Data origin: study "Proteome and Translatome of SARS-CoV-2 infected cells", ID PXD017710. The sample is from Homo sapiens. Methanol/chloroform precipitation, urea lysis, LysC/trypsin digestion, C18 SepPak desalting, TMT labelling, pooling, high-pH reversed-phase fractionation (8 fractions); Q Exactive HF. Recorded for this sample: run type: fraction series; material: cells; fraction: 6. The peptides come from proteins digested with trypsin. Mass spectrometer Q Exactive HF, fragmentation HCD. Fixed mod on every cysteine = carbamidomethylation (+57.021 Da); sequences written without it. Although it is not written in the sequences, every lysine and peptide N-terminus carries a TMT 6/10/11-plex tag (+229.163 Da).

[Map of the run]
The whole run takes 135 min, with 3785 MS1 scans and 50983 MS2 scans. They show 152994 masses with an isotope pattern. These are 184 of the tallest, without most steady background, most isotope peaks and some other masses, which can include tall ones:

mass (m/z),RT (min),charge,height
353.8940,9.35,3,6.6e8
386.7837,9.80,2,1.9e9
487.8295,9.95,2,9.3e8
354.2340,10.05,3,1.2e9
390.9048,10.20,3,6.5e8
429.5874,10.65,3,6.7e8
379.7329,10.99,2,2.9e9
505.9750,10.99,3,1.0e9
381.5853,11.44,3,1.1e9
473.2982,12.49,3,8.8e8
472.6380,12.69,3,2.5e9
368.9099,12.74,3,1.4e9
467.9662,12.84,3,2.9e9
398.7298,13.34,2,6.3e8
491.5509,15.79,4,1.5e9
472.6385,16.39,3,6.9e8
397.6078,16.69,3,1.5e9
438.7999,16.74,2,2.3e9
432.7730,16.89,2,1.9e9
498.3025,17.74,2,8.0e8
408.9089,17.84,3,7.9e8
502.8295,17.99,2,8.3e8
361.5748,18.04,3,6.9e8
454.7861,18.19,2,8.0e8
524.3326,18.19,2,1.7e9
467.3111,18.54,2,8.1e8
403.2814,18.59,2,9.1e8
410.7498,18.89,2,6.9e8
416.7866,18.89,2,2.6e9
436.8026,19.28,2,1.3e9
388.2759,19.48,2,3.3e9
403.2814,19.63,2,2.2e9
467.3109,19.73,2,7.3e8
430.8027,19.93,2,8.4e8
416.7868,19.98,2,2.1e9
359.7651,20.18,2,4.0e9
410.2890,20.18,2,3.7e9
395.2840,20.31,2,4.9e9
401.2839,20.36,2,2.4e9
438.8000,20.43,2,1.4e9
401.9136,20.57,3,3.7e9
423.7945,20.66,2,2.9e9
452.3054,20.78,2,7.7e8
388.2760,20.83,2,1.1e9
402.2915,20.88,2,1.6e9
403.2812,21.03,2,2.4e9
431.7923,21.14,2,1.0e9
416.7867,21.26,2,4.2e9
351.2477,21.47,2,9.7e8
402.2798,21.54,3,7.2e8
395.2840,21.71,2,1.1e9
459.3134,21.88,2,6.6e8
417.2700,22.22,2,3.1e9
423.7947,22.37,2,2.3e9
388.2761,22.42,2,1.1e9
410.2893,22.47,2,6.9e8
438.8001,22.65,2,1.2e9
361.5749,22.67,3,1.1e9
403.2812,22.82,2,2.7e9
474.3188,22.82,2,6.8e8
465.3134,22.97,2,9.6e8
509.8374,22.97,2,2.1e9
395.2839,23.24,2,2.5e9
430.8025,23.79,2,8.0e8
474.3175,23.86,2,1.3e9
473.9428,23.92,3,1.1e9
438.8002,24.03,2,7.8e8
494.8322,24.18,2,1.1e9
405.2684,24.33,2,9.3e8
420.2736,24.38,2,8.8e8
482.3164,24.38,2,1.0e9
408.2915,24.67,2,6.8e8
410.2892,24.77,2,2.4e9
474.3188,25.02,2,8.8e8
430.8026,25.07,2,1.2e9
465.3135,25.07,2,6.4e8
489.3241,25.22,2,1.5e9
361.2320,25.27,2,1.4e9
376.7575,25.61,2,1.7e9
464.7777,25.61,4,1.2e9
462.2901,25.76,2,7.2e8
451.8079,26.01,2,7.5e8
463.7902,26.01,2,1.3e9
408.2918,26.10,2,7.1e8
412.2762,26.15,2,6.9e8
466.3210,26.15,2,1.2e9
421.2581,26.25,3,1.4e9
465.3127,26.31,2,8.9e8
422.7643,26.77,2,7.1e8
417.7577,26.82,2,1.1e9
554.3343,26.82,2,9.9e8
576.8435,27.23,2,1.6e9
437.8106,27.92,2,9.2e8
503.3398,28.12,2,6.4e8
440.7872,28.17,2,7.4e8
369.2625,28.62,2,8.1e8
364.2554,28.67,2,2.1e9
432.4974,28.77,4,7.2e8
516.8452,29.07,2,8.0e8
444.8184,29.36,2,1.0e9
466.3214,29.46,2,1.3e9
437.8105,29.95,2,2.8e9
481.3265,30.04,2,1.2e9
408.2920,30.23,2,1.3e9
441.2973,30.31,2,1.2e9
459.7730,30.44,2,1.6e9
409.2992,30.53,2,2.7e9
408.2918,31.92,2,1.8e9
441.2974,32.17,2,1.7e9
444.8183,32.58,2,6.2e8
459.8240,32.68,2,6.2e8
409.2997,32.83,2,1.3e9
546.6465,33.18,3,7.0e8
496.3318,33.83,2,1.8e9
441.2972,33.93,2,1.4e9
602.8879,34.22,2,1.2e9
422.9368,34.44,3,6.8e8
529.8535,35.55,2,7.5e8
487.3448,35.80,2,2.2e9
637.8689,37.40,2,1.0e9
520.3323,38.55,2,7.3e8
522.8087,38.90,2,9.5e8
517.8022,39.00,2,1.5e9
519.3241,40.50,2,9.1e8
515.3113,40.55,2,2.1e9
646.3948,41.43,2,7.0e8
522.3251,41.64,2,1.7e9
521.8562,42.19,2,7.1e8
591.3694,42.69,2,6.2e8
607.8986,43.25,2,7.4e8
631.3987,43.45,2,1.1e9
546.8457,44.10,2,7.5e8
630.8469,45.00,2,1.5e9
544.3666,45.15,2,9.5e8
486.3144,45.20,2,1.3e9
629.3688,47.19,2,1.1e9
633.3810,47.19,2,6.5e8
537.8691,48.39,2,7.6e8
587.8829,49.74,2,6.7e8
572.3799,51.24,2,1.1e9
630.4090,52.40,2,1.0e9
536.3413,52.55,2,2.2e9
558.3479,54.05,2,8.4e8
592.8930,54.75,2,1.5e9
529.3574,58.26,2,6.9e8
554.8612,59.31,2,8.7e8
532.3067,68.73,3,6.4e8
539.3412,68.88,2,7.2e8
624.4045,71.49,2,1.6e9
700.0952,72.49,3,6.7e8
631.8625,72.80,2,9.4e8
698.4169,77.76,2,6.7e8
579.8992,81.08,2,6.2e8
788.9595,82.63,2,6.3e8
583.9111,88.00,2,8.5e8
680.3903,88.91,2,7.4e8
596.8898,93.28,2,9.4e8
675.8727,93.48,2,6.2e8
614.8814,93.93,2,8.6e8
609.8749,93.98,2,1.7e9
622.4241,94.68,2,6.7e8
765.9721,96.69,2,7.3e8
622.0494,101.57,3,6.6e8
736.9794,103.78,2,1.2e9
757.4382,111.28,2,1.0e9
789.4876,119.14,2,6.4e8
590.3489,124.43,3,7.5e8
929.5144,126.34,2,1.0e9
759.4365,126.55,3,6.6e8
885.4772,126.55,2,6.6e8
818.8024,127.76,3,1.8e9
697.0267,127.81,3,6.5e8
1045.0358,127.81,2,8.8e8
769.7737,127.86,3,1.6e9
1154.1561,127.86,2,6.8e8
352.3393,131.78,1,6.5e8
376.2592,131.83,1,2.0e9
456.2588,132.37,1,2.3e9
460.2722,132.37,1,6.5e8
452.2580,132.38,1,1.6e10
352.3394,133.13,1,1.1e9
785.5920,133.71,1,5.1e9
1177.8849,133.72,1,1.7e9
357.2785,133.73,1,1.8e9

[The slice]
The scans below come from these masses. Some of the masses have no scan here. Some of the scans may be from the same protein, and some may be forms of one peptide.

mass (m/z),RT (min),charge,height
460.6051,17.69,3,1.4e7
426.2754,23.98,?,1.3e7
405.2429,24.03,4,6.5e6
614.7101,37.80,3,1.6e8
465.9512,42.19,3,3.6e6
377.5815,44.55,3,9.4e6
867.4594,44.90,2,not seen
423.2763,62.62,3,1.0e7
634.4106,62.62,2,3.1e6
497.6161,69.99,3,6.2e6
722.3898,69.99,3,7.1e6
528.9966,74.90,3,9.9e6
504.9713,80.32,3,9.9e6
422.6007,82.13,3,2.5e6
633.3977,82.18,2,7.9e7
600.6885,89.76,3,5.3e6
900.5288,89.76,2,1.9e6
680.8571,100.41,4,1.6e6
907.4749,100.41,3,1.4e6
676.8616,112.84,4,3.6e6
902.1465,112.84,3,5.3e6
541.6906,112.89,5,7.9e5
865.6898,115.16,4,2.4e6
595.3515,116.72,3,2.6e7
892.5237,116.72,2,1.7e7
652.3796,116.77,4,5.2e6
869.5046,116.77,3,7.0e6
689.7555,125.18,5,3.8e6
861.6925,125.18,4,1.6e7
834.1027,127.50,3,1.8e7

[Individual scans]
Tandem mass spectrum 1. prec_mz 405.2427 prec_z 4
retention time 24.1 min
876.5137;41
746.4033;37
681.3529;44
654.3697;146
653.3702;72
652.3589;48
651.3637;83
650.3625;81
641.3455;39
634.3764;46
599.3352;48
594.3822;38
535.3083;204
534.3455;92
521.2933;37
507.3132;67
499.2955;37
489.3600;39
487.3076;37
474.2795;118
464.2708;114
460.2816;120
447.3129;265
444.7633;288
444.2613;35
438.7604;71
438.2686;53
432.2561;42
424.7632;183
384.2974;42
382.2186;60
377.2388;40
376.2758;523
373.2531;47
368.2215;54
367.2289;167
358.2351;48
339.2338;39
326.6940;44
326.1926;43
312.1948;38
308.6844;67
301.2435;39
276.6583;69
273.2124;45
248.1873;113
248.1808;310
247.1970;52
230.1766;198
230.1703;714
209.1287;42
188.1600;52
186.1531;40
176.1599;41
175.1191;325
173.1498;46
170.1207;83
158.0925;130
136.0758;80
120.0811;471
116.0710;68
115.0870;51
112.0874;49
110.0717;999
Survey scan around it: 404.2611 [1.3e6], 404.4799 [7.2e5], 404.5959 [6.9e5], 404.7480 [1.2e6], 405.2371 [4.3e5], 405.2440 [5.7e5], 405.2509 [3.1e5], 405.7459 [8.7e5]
Candidate: TREFLAHSAK (99%)
From: THO complex subunit 3 (THOC3, Q96J01)
Marked peaks:
110.0717: immonium H
112.0874: immonium R-17
120.0811: immonium F
230.1703: intact tag
308.6844: b3^2+
376.2758: y1
382.2186: b4^2+
438.7604: b5^2+
447.3129: y2
474.2795: b6^2+
534.3455: y3
599.3352: b3-17
746.4033: b4-17
876.5137: b5

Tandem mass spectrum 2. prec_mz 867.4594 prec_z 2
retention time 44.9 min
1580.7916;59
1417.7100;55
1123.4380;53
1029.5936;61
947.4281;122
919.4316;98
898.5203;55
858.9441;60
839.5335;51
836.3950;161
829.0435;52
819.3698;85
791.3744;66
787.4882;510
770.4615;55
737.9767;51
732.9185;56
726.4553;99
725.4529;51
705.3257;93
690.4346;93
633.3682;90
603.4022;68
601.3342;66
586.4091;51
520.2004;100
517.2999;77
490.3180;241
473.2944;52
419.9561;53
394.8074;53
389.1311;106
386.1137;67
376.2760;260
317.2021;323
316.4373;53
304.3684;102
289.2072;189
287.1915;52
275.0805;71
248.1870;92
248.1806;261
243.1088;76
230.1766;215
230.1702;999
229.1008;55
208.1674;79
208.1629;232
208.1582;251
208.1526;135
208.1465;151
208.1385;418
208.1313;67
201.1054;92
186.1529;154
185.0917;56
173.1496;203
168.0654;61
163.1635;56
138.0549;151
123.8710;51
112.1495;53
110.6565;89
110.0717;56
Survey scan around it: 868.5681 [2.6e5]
Candidate: SPMCNQPSINK (99%)
From: 3',5'-cyclic-AMP phosphodiesterase 4D (PDE4D, Q08499)
Marked peaks:
230.1702: intact tag
289.2072: a1
317.2021: b1
376.2760: y1
389.1311: PMC internal
473.2944: y2-17
490.3180: y2
517.2999: a3
603.4022: y3
690.4346: y4
705.3257: b4
770.4615: y5-17
787.4882: y5
791.3744: a5
819.3698: b5
858.9441: p-17^2+
898.5203: y6-17
919.4316: a6
947.4281: b6
1029.5936: y7
1417.7100: y10

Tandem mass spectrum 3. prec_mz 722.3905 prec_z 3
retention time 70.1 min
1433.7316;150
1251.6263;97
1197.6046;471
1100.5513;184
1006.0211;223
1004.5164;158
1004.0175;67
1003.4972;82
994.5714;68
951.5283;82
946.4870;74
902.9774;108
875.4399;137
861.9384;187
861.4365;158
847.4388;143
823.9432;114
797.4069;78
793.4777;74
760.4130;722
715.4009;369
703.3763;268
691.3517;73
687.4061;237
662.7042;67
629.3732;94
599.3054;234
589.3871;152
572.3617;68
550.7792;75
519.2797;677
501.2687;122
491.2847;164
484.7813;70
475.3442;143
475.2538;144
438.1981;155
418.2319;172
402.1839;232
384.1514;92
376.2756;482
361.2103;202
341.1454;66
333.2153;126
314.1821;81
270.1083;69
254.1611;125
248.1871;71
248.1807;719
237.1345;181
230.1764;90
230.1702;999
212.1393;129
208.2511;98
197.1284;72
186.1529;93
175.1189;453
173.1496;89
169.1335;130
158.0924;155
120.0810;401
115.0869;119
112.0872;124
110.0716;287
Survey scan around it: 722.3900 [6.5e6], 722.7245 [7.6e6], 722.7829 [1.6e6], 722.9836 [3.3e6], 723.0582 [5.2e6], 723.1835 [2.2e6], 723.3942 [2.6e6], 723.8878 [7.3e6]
Candidate: MGTPVPRPPQDMGQIGVR (99%)
From: Splicing factor 3B subunit 2 (SF3B2, Q13435)
Marked peaks:
112.0872: immonium R-17
158.0924: y1-17
169.1335: PV-28 internal
175.1189: y1
197.1284: PV internal
230.1702: intact tag
254.1611: PR internal
314.1821: y3-17
333.2153: a1
341.1454: PQD internal
361.2103: b1
418.2319: b2
438.1981: PPQD internal
484.7813: b7^2+
491.2847: a3
501.2687: b3-18
519.2797: b3
550.7792: y10^2+
599.3054: y11^2+
629.3732: y6
687.4061: a5
691.3517: PRPPQD internal
703.3763: b11^2+
715.4009: b5
760.4130: y7
797.4069: b13^2+
823.9432: y15^2+
861.4365: b14^2+
861.9384: b14^2+ M+1
875.4399: y8
902.9774: y17^2+
946.4870: b16^2+
951.5283: b7-17
1003.4972: y9
1100.5513: y10
1197.6046: y11
1433.7316: y13-17

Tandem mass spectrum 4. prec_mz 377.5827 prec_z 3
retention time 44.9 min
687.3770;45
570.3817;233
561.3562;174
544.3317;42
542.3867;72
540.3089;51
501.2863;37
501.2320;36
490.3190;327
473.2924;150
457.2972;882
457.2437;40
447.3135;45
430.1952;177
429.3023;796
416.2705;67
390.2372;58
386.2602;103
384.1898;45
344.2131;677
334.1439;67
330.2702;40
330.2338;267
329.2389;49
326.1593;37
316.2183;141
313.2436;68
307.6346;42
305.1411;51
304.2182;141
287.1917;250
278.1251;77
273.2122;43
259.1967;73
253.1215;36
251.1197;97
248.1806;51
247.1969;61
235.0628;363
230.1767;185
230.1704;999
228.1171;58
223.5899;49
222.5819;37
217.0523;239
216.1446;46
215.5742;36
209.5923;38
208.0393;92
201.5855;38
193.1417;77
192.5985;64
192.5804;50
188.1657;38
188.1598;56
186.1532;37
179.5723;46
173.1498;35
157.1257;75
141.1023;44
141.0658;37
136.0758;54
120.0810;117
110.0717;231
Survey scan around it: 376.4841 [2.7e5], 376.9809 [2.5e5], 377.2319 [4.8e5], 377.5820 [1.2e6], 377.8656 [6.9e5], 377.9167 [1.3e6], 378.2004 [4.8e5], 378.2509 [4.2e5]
Candidate: GGILANK (95%)
From: Prolyl endopeptidase (PREP, P48147)
Marked peaks:
230.1704: intact tag
259.1967: a1
287.1917: b1
316.2183: a2
344.2131: b2
429.3023: a3
457.2972: b3
473.2924: y2-17
490.3190: y2
542.3867: a4
544.3317: y3-17
561.3562: y3
570.3817: b4

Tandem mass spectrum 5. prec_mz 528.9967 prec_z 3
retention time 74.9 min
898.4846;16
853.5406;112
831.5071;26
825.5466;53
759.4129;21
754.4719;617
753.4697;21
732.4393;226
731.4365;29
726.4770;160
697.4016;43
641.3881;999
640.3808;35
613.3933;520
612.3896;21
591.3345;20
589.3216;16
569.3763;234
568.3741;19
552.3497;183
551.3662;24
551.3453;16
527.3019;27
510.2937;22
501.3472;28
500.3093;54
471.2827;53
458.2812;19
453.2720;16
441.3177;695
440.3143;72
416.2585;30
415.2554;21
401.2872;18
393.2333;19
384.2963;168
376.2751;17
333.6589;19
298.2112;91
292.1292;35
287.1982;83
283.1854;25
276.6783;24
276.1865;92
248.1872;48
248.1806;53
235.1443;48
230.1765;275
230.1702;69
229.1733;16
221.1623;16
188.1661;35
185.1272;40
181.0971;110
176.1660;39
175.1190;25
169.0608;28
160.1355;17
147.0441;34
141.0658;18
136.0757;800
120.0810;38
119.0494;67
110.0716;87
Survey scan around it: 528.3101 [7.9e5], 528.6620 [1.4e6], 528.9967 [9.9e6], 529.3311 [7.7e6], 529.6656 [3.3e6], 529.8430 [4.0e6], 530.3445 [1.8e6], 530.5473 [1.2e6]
Candidate: SGGLPLVLSMLIR (65%)
From: Ubiquitin carboxyl-terminal hydrolase 9Y (USP9Y, O00507), if the peptide is right
Marked peaks:
175.1190: y1
230.1702: intact tag
401.2872: y3
416.2585: y7^2+
641.3881: b5
732.4393: y6
754.4719: b6
831.5071: y7
853.5406: b7

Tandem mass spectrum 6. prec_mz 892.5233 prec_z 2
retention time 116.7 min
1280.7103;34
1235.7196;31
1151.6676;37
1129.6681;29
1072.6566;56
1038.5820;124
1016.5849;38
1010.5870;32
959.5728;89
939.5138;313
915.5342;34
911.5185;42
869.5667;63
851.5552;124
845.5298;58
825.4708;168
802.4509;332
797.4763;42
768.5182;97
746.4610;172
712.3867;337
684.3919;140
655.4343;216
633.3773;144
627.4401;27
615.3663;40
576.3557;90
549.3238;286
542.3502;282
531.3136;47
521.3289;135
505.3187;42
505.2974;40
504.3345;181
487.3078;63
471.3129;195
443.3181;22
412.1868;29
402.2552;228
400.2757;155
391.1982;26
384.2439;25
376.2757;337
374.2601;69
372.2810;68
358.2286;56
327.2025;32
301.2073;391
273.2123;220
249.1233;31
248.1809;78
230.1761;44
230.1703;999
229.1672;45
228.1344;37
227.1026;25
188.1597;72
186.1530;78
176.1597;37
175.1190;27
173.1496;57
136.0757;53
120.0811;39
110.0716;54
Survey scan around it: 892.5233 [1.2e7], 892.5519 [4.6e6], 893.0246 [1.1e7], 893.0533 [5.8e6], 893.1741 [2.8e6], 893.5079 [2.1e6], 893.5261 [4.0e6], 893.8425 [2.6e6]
Candidate: ATFYLNVLEQK (99%)
From: Coatomer subunit gamma-1 (COPG1, Q9Y678)
Marked peaks:
120.0811: immonium F
136.0757: immonium Y
228.1344: LN internal
230.1703: intact tag
249.1233: TF internal
273.2123: a1
301.2073: b1
327.2025: LNV internal
374.2601: a2
376.2757: y1
384.2439: b2-18
391.1982: YLN internal
402.2552: b2
412.1868: TFY internal
487.3078: y2-17
504.3345: y2
521.3289: a3
531.3136: b3-18
549.3238: b3
615.3663: y3-18
633.3773: y3
684.3919: a4
712.3867: b4
746.4610: y4
797.4763: a5
825.4708: b5
845.5298: y5
911.5185: a6
939.5138: b6
959.5728: y6
1010.5870: a7
1038.5820: b7
1072.6566: y7
1151.6676: b8
1235.7196: y8
1280.7103: b9

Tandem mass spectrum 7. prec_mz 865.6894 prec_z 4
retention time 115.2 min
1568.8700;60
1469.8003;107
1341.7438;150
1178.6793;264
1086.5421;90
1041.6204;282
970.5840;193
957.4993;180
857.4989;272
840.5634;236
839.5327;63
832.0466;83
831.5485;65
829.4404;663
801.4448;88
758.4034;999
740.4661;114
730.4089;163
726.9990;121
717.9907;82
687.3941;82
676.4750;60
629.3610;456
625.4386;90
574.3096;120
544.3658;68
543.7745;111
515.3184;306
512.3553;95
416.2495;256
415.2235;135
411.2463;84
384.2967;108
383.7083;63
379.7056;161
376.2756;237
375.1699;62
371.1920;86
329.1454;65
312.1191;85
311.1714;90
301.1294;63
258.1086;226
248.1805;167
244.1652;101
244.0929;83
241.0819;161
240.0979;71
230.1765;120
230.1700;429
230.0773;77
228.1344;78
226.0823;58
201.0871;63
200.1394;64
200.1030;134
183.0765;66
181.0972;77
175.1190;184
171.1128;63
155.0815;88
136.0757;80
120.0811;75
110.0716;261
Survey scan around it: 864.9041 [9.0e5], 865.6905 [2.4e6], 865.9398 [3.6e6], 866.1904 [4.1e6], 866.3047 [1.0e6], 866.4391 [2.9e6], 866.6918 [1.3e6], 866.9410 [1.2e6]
Candidate: WVNEAQEAASSDNIM[+15.9949]VQYHALGLLYHVR (99%)
From: Coatomer subunit gamma-1 (COPG1, Q9Y678)
Marked peaks:
110.0716: immonium H
136.0757: immonium Y
171.1128: LG internal
175.1190: y1
183.0765: EA-18 internal
200.1030: AQ internal
200.1394: NI-28 internal
201.0871: EA internal
226.0823: NE-18 internal
228.1344: NI internal
230.0773: DN internal
230.1700: intact tag
240.0979: QE-18 internal
244.0929: NE internal
258.1086: QE internal
301.1294: YH internal
329.1454: EAQ internal
375.1699: NIM[+15.9949] internal
411.2463: y3
416.2495: b1
515.3184: b2
574.3096: y4
629.3610: b3
687.3941: y5
730.4089: a4
758.4034: b4
801.4448: a5
829.4404: b5
857.4989: y7
957.4993: b6
970.5840: y8
1041.6204: y9
1086.5421: b7
1178.6793: y10
1341.7438: y11
1469.8003: y12
1568.8700: y13

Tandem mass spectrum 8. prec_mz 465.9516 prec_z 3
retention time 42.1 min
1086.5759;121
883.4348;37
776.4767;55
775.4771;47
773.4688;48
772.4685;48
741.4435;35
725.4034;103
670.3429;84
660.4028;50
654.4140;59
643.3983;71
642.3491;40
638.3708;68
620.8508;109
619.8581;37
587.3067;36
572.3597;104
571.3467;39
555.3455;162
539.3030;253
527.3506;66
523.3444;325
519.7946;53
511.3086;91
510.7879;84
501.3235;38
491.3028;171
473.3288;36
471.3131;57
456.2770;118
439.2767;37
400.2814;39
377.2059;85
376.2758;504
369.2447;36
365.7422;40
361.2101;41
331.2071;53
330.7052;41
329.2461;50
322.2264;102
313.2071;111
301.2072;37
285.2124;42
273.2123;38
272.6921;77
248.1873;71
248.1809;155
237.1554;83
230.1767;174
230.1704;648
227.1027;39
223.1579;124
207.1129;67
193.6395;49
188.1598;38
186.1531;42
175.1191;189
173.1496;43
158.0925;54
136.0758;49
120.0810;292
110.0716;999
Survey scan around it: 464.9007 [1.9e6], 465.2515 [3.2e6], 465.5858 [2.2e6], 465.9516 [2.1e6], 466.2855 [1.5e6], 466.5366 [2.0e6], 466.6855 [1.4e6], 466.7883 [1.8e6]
Candidate: RSVVSFDK (99%)
From: Scaffold attachment factor B1 (SAFB, Q15424)
Marked peaks:
120.0810: immonium F
193.6395: b1^2+
230.1704: intact tag
237.1554: b2^2+
376.2758: y1
456.2770: b2-17
491.3028: y2
510.7879: b7^2+
555.3455: b3-17
638.3708: y3
654.4140: b4-17
725.4034: y4
741.4435: b5-17

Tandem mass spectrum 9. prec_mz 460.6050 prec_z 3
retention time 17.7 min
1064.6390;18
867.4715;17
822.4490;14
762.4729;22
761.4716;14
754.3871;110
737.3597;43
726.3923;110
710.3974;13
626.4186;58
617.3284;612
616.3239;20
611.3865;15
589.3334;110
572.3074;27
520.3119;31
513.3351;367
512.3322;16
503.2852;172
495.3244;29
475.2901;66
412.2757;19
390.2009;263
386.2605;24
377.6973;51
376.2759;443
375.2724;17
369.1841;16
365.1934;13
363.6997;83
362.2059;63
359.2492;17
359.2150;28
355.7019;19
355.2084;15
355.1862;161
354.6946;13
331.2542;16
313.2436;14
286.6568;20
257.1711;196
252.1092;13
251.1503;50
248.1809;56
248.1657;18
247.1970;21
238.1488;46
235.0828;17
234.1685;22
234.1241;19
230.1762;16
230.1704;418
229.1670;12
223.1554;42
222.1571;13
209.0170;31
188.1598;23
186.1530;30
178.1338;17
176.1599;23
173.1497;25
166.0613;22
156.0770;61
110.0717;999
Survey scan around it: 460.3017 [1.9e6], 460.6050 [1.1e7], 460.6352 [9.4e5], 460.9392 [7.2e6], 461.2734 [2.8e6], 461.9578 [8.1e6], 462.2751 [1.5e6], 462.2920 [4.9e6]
Candidate: CINHLHK (99%)
From: Scaffold attachment factor B1 (SAFB, Q15424)
Marked peaks:
110.0717: immonium H
223.1554: HL-28 internal
230.1704: intact tag
251.1503: HL internal
252.1092: NH internal
257.1711: y2^2+
359.2492: y1-17
362.2059: a1
365.1934: INH internal
369.1841: b4-17^2+
376.2759: y1
377.6973: b4^2+
390.2009: b1
475.2901: a2
495.3244: y2-18
503.2852: b2
513.3351: y2
589.3334: a3
617.3284: b3
626.4186: y3
726.3923: a4
737.3597: b4-17
754.3871: b4
867.4715: b5

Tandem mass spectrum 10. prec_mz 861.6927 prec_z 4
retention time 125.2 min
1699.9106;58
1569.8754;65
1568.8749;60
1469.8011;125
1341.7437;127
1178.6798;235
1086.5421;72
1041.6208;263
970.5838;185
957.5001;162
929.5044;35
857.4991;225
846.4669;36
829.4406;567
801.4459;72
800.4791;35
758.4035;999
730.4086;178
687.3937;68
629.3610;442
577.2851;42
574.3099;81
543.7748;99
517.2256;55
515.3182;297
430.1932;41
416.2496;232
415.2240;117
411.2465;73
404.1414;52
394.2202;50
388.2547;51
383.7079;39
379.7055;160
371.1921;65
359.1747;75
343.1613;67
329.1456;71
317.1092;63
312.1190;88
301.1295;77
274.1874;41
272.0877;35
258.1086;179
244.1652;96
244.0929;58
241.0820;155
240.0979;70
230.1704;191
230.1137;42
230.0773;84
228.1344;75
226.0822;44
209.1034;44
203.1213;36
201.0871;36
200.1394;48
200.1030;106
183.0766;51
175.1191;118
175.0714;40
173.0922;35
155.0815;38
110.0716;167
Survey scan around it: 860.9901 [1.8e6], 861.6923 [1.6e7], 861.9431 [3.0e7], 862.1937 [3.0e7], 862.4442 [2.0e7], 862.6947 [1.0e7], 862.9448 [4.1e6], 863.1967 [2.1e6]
Against scan 7, this peptide measures about 15.99 Da lighter. The peaks in common include that scan's y5, y7, y8, y9, y10, y11, y12 and y13.
Candidate: WVNEAQEAASSDNIMVQYHALGLLYHVR (99%)
From: Coatomer subunit gamma-1 (COPG1, Q9Y678)
Marked peaks:
110.0716: immonium H
173.0922: EA-28 internal
175.0714: SS internal
175.1191: y1
183.0766: EA-18 internal
200.1030: AQ internal
200.1394: NI-28 internal
201.0871: EA internal
209.1034: HA internal
226.0822: NE-18 internal
228.1344: NI internal
230.0773: DN internal
230.1137: AAS internal
230.1704: intact tag
240.0979: QE-18 internal
244.0929: NE internal
258.1086: QE internal
274.1874: y2
301.1295: YH internal
317.1092: SDN internal
329.1456: EAQ internal
343.1613: VNE internal
359.1747: NIM internal
388.2547: a1
394.2202: y3-17
404.1414: SSDN internal
411.2465: y3
416.2496: b1
430.1932: SDNI internal
515.3182: b2
574.3099: y4
629.3610: b3
687.3937: y5
730.4086: a4
758.4035: b4
800.4791: y6
801.4459: a5
829.4406: b5
857.4991: y7
929.5044: a6
957.5001: b6
970.5838: y8
1041.6208: y9
1086.5421: b7
1178.6798: y10
1341.7437: y11
1469.8011: y12
1568.8749: y13
1569.8754: y13 M+1
1699.9106: y14

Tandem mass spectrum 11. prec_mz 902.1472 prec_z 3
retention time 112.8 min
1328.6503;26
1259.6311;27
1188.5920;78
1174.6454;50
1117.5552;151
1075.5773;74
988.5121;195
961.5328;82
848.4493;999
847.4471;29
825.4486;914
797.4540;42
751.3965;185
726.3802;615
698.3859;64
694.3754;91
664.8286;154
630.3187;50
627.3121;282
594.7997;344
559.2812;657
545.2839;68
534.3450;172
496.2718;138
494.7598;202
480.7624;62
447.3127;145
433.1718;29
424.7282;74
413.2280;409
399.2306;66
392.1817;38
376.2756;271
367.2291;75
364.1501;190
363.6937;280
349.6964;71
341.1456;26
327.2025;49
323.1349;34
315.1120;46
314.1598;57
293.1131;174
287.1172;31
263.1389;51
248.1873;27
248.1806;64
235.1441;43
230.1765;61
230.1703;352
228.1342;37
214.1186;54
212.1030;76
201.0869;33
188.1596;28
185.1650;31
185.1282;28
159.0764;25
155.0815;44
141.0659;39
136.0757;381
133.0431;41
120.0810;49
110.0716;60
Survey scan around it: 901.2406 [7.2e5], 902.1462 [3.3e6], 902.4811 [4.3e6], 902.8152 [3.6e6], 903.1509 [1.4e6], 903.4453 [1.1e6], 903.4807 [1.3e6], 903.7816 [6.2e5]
Candidate: HEMVVYEAASAIVNLPGCSAK (99%)
From: Coatomer subunit gamma-1 (COPG1, Q9Y678)
Marked peaks:
110.0716: immonium H
133.0431: immonium C(cam)
136.0757: immonium Y
141.0659: AS-18 internal
155.0815: PG internal
159.0764: AS internal
185.1282: AI internal
201.0869: EA internal
214.1186: VN internal
228.1342: NL internal
230.1703: intact tag
235.1441: VY-28 internal
263.1389: VY internal
293.1131: YE internal
314.1598: b3^2+
315.1120: PGC internal
327.2025: IVN internal
363.6937: b4^2+
364.1501: YEA internal
367.2291: b1
376.2756: y1
392.1817: VYE internal
413.2280: b5^2+
424.7282: y6^2+
447.3127: y2
494.7598: b6^2+
496.2718: b2
534.3450: y3
559.2812: b7^2+
594.7997: b8^2+
627.3121: b3
630.3187: b9^2+
664.8286: b10-18^2+
694.3754: y4
698.3859: a4
726.3802: b4
751.3965: y5
797.4540: a5
825.4486: b5
848.4493: y6
961.5328: y7
988.5121: b6
1075.5773: y8
1117.5552: b7
1174.6454: y9
1188.5920: b8
1259.6311: b9
1328.6503: b10-18

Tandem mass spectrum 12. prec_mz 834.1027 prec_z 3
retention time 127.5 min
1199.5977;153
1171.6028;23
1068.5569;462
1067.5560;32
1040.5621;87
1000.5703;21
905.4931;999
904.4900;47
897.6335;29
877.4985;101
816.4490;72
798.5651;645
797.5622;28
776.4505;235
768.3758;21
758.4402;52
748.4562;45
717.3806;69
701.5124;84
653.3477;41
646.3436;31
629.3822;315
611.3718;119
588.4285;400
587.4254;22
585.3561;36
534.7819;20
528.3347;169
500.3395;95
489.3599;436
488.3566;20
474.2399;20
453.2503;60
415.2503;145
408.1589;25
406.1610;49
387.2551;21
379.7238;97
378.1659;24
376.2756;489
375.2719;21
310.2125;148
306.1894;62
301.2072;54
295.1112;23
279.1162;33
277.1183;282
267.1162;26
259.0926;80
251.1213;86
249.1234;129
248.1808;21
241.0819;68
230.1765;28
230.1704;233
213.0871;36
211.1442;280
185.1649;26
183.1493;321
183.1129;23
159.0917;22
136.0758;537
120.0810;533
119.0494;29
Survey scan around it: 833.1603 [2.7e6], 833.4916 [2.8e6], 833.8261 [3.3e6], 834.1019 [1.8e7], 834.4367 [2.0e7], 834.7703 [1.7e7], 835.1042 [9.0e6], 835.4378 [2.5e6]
Candidate: no confident match

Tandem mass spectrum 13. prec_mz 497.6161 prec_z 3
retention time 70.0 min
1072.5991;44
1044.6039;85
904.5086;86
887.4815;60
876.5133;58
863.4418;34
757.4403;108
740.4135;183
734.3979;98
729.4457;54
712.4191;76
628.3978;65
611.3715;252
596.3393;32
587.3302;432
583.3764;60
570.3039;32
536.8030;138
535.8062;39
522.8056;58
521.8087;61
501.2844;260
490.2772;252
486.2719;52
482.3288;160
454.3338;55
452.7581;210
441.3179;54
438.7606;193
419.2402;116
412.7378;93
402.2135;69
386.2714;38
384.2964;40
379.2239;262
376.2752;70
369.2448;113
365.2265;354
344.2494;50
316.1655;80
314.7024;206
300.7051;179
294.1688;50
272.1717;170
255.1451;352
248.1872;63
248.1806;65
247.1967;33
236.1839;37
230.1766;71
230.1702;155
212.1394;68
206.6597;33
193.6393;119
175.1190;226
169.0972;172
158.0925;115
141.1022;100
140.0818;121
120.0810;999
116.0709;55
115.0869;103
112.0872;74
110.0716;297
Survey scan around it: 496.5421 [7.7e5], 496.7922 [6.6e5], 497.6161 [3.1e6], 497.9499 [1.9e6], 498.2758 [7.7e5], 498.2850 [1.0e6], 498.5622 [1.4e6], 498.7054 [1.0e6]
Candidate: RLEEFPAFPR (99%)
From: Sorting nexin-15 (SNX15, Q9NRS6)
Marked peaks:
112.0872: immonium R-17
120.0810: immonium F
141.1022: PA-28 internal
158.0925: y1-17
169.0972: PA internal
175.1190: y1
193.6393: b1^2+
230.1702: intact tag
255.1451: y2-17
272.1717: y2
294.1688: y5^2+
314.7024: b3^2+
316.1655: FPA internal
379.2239: b4^2+
386.2714: b1
402.2135: y3-17
419.2402: y3
452.7581: b5^2+
482.3288: b2-17
490.2772: y4
501.2844: b6^2+
536.8030: b7^2+
570.3039: y5-17
587.3302: y5
611.3715: b3-17
628.3978: b3
729.4457: a4
734.3979: y6
740.4135: b4-17
757.4403: b4
863.4418: y7
876.5133: a5
887.4815: b5-17
904.5086: b5
1044.6039: a7
1072.5991: b7

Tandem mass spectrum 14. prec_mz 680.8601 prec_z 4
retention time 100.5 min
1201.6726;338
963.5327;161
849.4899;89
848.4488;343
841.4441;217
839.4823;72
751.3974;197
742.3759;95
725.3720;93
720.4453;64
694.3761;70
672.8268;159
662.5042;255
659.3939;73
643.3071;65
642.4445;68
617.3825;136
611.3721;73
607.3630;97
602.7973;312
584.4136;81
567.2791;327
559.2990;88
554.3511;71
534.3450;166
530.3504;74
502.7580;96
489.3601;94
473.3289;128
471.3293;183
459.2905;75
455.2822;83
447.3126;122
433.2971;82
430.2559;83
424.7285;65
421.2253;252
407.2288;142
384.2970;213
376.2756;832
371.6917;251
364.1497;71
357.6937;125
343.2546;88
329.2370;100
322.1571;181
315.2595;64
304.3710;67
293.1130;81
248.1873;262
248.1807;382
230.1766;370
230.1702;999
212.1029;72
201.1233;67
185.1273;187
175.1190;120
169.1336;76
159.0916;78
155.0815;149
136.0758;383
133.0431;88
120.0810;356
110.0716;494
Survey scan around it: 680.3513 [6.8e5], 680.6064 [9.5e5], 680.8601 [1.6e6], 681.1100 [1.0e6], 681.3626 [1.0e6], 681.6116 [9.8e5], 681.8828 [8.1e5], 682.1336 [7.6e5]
Against scan 11, this peptide measures about 15.99 Da heavier. Shared peaks include scan 11's y1, y2, y3, y4, y5, y6 and y6^2+. Shifted by that mass, divided by the ion's charge: that scan's b3 to 643.3071, b3^2+ to 322.1571, b4 to 742.3759, b4^2+ to 371.6917, b5 to 841.4441.
Candidate: HEM[+15.9949]VVYEAASAIVNLPGCSAK (99%)
From: Coatomer subunit gamma-1 (COPG1, Q9Y678)
Marked peaks:
110.0716: immonium H
133.0431: immonium C(cam)
136.0758: immonium Y
155.0815: PG internal
185.1273: AI internal
230.1702: intact tag
293.1130: YE internal
322.1571: b3^2+
364.1497: YEA internal
371.6917: b4^2+
376.2756: y1
421.2253: b5^2+
424.7285: y6^2+
447.3126: y2
502.7580: b6^2+
534.3450: y3
567.2791: b7^2+
602.7973: b8^2+
643.3071: b3
672.8268: b10-18^2+
694.3761: y4
742.3759: b4
751.3974: y5
841.4441: b5
848.4488: y6

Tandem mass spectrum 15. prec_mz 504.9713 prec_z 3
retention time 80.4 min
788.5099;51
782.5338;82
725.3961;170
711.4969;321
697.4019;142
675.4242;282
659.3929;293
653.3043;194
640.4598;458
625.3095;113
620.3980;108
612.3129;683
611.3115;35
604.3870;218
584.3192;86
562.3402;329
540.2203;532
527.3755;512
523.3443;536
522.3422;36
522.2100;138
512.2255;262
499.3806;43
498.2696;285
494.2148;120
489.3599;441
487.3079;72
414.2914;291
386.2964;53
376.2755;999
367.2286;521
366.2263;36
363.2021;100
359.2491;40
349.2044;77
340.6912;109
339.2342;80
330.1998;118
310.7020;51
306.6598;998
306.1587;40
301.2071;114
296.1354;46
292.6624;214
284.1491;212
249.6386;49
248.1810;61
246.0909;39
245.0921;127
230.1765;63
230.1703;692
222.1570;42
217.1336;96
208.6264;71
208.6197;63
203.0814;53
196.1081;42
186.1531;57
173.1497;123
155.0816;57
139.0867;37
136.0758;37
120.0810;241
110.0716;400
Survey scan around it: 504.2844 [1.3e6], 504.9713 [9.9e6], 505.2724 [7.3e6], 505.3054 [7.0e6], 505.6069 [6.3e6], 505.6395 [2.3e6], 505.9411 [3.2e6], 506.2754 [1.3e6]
Candidate: HMNLLADLK (99%)
From: 3',5'-cyclic-AMP phosphodiesterase 4D (PDE4D, Q08499) (or a close relative)
Marked peaks:
110.0716: immonium H
230.1703: intact tag
246.0909: MN internal
249.6386: b2^2+
306.6598: b3^2+
339.2342: a1
359.2491: y1-17
363.2021: b4^2+
367.2286: b1
376.2755: y1
489.3599: y2
498.2696: b2
584.3192: a3
604.3870: y3
612.3129: b3
675.4242: y4
697.4019: a4
725.3961: b4
788.5099: y5

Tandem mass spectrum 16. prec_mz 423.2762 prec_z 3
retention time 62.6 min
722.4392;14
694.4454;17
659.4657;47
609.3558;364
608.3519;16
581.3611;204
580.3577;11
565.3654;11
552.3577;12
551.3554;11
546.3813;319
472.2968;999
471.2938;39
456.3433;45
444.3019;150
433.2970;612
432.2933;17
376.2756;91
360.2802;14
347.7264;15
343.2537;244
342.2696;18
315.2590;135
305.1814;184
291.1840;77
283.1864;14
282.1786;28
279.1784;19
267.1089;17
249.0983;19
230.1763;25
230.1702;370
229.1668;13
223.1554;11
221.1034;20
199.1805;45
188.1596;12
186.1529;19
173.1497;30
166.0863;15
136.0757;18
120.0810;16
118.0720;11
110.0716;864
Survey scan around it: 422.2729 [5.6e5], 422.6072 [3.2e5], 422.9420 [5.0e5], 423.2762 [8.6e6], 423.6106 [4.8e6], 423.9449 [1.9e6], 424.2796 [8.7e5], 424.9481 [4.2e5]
Candidate: IEHLIGK (99%)
From: Probable ATP-dependent RNA helicase DDX47 (DDX47, Q9H0S4)
Marked peaks:
110.0716: immonium H
230.1702: intact tag
249.0983: EH-18 internal
267.1089: EH internal
305.1814: b3^2+
315.2590: a1
343.2537: b1
376.2756: y1
433.2970: y2
444.3019: a2
472.2968: b2
546.3813: y3
581.3611: a3
609.3558: b3
659.4657: y4
694.4454: a4
722.4392: b4

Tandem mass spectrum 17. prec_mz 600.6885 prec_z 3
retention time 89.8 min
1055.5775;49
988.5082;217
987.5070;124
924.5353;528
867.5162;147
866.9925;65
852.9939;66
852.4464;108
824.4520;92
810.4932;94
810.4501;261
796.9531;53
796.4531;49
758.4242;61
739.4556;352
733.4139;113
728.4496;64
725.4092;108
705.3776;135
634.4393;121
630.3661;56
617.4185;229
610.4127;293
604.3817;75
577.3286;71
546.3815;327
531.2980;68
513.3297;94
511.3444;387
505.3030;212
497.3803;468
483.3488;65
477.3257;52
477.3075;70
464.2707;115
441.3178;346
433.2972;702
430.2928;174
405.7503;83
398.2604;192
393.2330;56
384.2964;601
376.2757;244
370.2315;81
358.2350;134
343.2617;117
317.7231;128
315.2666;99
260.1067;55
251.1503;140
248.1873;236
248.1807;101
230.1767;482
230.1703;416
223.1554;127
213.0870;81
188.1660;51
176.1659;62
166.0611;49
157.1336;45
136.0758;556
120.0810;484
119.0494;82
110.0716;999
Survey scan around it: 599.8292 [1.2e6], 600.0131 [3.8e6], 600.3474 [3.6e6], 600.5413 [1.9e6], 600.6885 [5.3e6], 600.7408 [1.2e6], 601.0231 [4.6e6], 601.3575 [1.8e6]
Candidate: PAIVEAGGMQALGK (99%)
From: Junction plakoglobin (JUP, P14923)
Marked peaks:
230.1703: intact tag
376.2757: y1
398.2604: b2
433.2972: y2
483.3488: a3
511.3444: b3
531.2980: y9^2+
546.3815: y3
610.4127: b4
617.4185: y4
728.4496: y5-17
739.4556: b5
810.4932: b6
867.5162: b7
924.5353: b8
1055.5775: b9

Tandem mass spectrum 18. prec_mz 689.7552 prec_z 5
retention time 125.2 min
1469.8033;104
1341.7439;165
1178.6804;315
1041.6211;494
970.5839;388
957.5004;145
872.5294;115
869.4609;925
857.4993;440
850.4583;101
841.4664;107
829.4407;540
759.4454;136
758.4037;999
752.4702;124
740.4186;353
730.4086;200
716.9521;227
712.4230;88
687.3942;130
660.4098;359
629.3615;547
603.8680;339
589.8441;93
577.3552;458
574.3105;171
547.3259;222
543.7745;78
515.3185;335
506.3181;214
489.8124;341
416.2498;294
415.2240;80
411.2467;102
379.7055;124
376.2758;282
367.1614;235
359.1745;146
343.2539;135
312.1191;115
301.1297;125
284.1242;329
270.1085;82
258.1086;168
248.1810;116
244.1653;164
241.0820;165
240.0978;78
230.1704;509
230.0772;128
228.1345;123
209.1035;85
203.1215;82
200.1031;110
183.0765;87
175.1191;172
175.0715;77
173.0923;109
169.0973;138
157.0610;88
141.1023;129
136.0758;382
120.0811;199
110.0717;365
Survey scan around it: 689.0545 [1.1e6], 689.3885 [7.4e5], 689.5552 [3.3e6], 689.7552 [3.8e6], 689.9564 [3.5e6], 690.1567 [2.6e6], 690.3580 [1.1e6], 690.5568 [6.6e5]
Candidate: WVNEAQEAASSDNIMVQYHALGLLYHVR selected as M+1 (99%)
From: Coatomer subunit gamma-1 (COPG1, Q9Y678)
Marked peaks:
110.0717: immonium H
136.0758: immonium Y
157.0610: SS-18 internal
175.0715: SS internal
175.1191: y1
200.1031: AQ internal
209.1035: HA internal
228.1345: NI internal
230.0772: DN internal
230.1704: intact tag
240.0978: QE-18 internal
258.1086: QE internal
301.1297: YH internal
359.1745: NIM internal
411.2467: y3
416.2498: b1
515.3185: b2
574.3105: y4
589.8441: y10^2+
629.3615: b3
687.3942: y5
730.4086: a4
758.4037: b4
829.4407: b5
850.4583: y14^2+
857.4993: y7
957.5004: b6
970.5839: y8
1041.6211: y9
1178.6804: y10
1341.7439: y11
1469.8033: y12

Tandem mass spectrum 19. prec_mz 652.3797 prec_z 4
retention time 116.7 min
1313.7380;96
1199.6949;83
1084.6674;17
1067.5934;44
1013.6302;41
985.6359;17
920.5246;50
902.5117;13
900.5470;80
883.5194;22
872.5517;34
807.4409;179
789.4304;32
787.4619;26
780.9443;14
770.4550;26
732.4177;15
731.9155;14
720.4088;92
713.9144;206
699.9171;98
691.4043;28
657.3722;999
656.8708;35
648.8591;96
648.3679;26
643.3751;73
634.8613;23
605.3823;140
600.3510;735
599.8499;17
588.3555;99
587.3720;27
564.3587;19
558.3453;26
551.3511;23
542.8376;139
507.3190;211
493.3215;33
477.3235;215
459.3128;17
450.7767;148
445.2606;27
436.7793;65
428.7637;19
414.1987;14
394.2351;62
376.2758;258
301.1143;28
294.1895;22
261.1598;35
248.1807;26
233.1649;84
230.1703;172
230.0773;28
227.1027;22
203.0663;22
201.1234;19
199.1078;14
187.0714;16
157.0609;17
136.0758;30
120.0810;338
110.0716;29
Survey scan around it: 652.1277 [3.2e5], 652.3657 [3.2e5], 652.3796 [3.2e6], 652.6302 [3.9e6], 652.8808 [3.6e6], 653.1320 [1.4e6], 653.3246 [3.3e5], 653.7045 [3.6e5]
Candidate: RQATTIIADNIIFLSDQTK (99%)
From: Single-stranded DNA-binding protein, mitochondrial (SSBP1, Q04837)
Marked peaks:
120.0810: immonium F
187.0714: AD internal
201.1234: LS internal
203.0663: SD internal
230.0773: DN internal
230.1703: intact tag
233.1649: IF-28 internal
261.1598: IF internal
294.1895: y3-18^2+
301.1143: ADN internal
376.2758: y1
394.2351: b5^2+
414.1987: IADN internal
450.7767: b6^2+
459.3128: y2-18
477.3235: y2
507.3190: b7^2+
542.8376: b8^2+
587.3720: y3-18
588.3555: y3-17
600.3510: b9^2+
605.3823: y3
648.3679: b10-18^2+
648.8591: b10-17^2+
657.3722: b10^2+
713.9144: b11^2+
720.4088: y4
770.4550: b12^2+
787.4619: b5
789.4304: y5-18
807.4409: y5
872.5517: a6
883.5194: b6-17
900.5470: b6
902.5117: y6-18
920.5246: y6
985.6359: a7
1013.6302: b7
1067.5934: y7
1084.6674: b8
1199.6949: b9
1313.7380: b10

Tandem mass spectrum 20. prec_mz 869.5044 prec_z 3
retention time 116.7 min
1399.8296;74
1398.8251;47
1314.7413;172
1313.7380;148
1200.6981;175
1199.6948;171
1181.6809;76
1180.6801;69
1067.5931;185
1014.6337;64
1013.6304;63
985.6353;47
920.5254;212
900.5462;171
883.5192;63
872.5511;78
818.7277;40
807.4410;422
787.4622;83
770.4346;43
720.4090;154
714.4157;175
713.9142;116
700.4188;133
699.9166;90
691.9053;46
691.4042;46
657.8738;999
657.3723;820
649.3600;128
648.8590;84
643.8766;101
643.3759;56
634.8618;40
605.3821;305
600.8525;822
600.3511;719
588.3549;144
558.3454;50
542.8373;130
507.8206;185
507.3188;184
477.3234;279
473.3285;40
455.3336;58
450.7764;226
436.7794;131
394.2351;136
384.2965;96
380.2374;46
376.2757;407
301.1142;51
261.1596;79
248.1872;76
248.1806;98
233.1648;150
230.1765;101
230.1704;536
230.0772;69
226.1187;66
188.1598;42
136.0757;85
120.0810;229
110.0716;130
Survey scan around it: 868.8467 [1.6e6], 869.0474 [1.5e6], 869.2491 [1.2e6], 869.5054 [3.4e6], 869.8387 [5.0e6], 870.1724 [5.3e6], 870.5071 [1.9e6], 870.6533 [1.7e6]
Same neutral mass as scan 19, in a different charge state and at about the same time. Shared peaks include scan 19's b11^2+, y1, y2, y3, y4, y5, y6 and y7.
Candidate: RQATTIIADNIIFLSDQTK (99%)
From: Single-stranded DNA-binding protein, mitochondrial (SSBP1, Q04837)
Marked peaks:
120.0810: immonium F
230.0772: DN internal
230.1704: intact tag
233.1648: IF-28 internal
261.1596: IF internal
301.1142: ADN internal
376.2757: y1
394.2351: b5^2+
450.7764: b6^2+
477.3234: y2
507.3188: b7^2+
507.8206: b7^2+ M+1
542.8373: b8^2+
588.3549: y3-17
600.3511: b9^2+
600.8525: b9^2+ M+1
605.3821: y3
648.8590: b10-17^2+
649.3600: b10-17^2+ M+1
657.3723: b10^2+
657.8738: b10^2+ M+1
713.9142: b11^2+
714.4157: b11^2+ M+1
720.4090: y4
770.4346: b5-17
787.4622: b5
807.4410: y5
872.5511: a6
883.5192: b6-17
900.5462: b6
920.5254: y6
985.6353: a7
1013.6304: b7
1014.6337: b7 M+1
1067.5931: y7
1180.6801: y8
1181.6809: b9-18
1199.6948: b9
1200.6981: b9 M+1
1313.7380: b10
1314.7413: b10 M+1

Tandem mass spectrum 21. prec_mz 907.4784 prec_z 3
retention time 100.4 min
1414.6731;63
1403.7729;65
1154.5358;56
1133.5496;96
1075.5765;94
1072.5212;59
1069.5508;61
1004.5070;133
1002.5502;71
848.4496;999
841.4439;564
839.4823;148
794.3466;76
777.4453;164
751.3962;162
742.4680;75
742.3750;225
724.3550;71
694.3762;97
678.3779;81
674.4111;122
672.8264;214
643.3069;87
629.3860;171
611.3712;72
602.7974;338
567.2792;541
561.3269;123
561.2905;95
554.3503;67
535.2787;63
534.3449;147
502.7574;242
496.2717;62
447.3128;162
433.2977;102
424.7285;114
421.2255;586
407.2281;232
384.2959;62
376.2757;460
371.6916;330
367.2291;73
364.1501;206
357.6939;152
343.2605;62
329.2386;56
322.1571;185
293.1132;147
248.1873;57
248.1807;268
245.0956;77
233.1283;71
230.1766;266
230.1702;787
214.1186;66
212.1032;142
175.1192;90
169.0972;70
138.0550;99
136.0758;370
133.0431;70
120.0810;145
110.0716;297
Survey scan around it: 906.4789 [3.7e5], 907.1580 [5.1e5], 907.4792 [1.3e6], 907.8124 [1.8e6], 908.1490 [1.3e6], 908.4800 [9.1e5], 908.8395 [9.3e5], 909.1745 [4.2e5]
Same neutral mass as scan 14, at another charge and at about the same time. Shared peaks include scan 14's b8^2+, y1, y2, y3, y4, y5, y6 and y6^2+.
Candidate: HEM[+15.9949]VVYEAASAIVNLPGCSAK (99%)
From: Coatomer subunit gamma-1 (COPG1, Q9Y678)
Marked peaks:
110.0716: immonium H
133.0431: immonium C(cam)
136.0758: immonium Y
214.1186: VN internal
230.1702: intact tag
293.1132: YE internal
322.1571: b3^2+
364.1501: YEA internal
367.2291: b1
371.6916: b4^2+
376.2757: y1
421.2255: b5^2+
424.7285: y6^2+
447.3128: y2
496.2717: b2
502.7574: b6^2+
534.3449: y3
567.2792: b7^2+
602.7974: b8^2+
643.3069: b3
672.8264: b10-18^2+
678.3779: b4-64
694.3762: y4
742.3750: b4
751.3962: y5
777.4453: b5-64
841.4439: b5
848.4496: y6
1004.5070: b6
1069.5508: b7-64
1075.5765: y8
1133.5496: b7

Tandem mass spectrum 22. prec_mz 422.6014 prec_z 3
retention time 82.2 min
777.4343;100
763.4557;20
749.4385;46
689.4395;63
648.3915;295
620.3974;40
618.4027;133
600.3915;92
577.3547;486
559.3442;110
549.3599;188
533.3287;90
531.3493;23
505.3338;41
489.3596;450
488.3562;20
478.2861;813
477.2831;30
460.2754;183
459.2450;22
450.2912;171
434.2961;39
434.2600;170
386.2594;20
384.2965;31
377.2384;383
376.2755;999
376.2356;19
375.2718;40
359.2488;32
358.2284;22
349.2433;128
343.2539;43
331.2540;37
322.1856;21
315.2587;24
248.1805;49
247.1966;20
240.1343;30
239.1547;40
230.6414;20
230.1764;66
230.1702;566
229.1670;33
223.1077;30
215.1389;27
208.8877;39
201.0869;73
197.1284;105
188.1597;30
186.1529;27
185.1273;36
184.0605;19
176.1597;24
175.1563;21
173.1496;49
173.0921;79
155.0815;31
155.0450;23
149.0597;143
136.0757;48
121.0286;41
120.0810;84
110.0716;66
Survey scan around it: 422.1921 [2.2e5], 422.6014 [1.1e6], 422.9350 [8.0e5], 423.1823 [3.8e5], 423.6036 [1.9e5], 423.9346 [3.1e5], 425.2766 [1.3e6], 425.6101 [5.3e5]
Candidate: FTVAELK (99%)
From: Splicing factor 3B subunit 2 (SF3B2, Q13435)
Marked peaks:
120.0810: immonium F
173.0921: AE-28 internal
201.0869: AE internal
230.1702: intact tag
349.2433: a1
359.2488: y1-17
376.2755: y1
377.2384: b1
450.2912: a2
460.2754: b2-18
478.2861: b2
489.3596: y2
549.3599: a3
559.3442: b3-18
577.3547: b3
600.3915: y3-18
618.4027: y3
620.3974: a4
648.3915: b4
689.4395: y4
749.4385: a5
777.4343: b5

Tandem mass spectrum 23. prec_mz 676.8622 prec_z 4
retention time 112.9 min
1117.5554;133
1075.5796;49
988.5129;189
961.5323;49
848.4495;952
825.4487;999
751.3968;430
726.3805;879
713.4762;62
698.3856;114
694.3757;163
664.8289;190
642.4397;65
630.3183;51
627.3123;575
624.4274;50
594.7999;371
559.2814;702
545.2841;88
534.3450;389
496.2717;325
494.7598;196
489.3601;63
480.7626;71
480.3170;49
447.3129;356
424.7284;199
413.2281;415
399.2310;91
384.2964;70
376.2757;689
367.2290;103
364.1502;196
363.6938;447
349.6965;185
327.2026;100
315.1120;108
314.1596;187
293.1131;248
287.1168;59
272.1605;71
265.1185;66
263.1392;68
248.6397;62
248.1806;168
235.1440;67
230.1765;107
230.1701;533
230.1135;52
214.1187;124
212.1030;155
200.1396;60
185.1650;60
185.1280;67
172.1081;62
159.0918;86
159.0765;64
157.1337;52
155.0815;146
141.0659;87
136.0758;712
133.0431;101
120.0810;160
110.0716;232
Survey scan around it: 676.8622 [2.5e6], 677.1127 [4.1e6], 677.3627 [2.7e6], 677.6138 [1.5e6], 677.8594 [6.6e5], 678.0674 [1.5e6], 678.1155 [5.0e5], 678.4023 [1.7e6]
The same neutral mass as scan 11, at another charge and at about the same time. Shared peaks include scan 11's y2, y3, y4, y5, y6, y6^2+, y7 and y8.
Candidate: HEMVVYEAASAIVNLPGCSAK (99%)
From: Coatomer subunit gamma-1 (COPG1, Q9Y678)
Marked peaks:
110.0716: immonium H
133.0431: immonium C(cam)
136.0758: immonium Y
141.0659: AS-18 internal
155.0815: PG internal
157.1337: AI-28 internal
159.0765: AS internal
185.1280: AI internal
212.1030: AAS-18 internal
214.1187: VN internal
230.1135: AAS internal
230.1701: intact tag
235.1440: VY-28 internal
248.6397: b2^2+
263.1392: VY internal
265.1185: YE-28 internal
272.1605: SAI internal
293.1131: YE internal
314.1596: b3^2+
315.1120: PGC internal
327.2026: IVN internal
363.6938: b4^2+
364.1502: YEA internal
367.2290: b1
376.2757: y1
413.2281: b5^2+
424.7284: y6^2+
447.3129: y2
494.7598: b6^2+
496.2717: b2
534.3450: y3
559.2814: b7^2+
594.7999: b8^2+
627.3123: b3
630.3183: b9^2+
664.8289: b10-18^2+
694.3757: y4
698.3856: a4
726.3805: b4
751.3968: y5
825.4487: b5
848.4495: y6
961.5323: y7
988.5129: b6
1075.5796: y8
1117.5554: b7

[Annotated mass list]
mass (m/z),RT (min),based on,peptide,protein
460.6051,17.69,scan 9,CINHLHK,SAFB
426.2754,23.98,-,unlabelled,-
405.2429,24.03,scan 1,TREFLAHSAK,THOC3
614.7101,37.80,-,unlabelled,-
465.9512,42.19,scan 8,RSVVSFDK,SAFB
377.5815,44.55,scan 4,GGILANK,PREP
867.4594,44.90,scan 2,SPMCNQPSINK,PDE4D
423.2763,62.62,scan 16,IEHLIGK,DDX47
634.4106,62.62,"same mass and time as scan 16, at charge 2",IEHLIGK,DDX47
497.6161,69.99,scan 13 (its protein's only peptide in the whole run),RLEEFPAFPR,SNX15 (rests on one peptide)
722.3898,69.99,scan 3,MGTPVPRPPQDMGQIGVR,SF3B2
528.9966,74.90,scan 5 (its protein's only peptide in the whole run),SGGLPLVLSMLIR (uncertain),"USP9Y, if the peptide is right (rests on one peptide)"
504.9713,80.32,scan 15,HMNLLADLK,PDE4D (or a close relative)
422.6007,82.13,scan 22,FTVAELK,SF3B2
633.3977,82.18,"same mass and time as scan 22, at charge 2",FTVAELK,SF3B2
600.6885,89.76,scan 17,PAIVEAGGMQALGK,JUP
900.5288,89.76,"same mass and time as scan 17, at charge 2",PAIVEAGGMQALGK,JUP
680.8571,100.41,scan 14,HEM[+15.9949]VVYEAASAIVNLPGCSAK,COPG1
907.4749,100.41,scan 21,HEM[+15.9949]VVYEAASAIVNLPGCSAK,COPG1
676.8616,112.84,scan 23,HEMVVYEAASAIVNLPGCSAK,COPG1
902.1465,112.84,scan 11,HEMVVYEAASAIVNLPGCSAK,COPG1
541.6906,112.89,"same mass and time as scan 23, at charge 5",HEMVVYEAASAIVNLPGCSAK,COPG1
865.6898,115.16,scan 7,WVNEAQEAASSDNIM[+15.9949]VQYHALGLLYHVR,COPG1
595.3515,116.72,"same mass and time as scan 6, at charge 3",ATFYLNVLEQK,COPG1
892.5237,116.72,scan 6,ATFYLNVLEQK,COPG1
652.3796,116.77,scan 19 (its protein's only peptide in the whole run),RQATTIIADNIIFLSDQTK,SSBP1 (rests on one peptide)
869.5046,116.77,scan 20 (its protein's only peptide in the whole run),RQATTIIADNIIFLSDQTK,SSBP1 (rests on one peptide)
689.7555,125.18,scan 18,WVNEAQEAASSDNIMVQYHALGLLYHVR selected as M+1,COPG1
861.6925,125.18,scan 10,WVNEAQEAASSDNIMVQYHALGLLYHVR,COPG1
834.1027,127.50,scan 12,unlabelled,-

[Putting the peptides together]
- Scans 2 and 15: 2 peptides of 3',5'-cyclic-AMP phosphodiesterase 4D (PDE4D, Q08499). These scans cover residues 255-265 and 578-586 of its 809 residues. 1 of the peptides could also come from a close relative.
- Scans 3 and 22: 2 peptides of Splicing factor 3B subunit 2 (SF3B2, Q13435). These scans cover residues 199-216 and 460-466 of its 895 residues.
- Scans 6, 7, 10, 11, 14, 18, 21 and 23: 3 peptides of Coatomer subunit gamma-1 (COPG1, Q9Y678). These scans cover residues 177-204, 263-283 and 528-538 of its 874 residues.
- Scans 8 and 9: 2 peptides of Scaffold attachment factor B1 (SAFB, Q15424). These scans cover residues 463-469 and 600-607 of its 915 residues.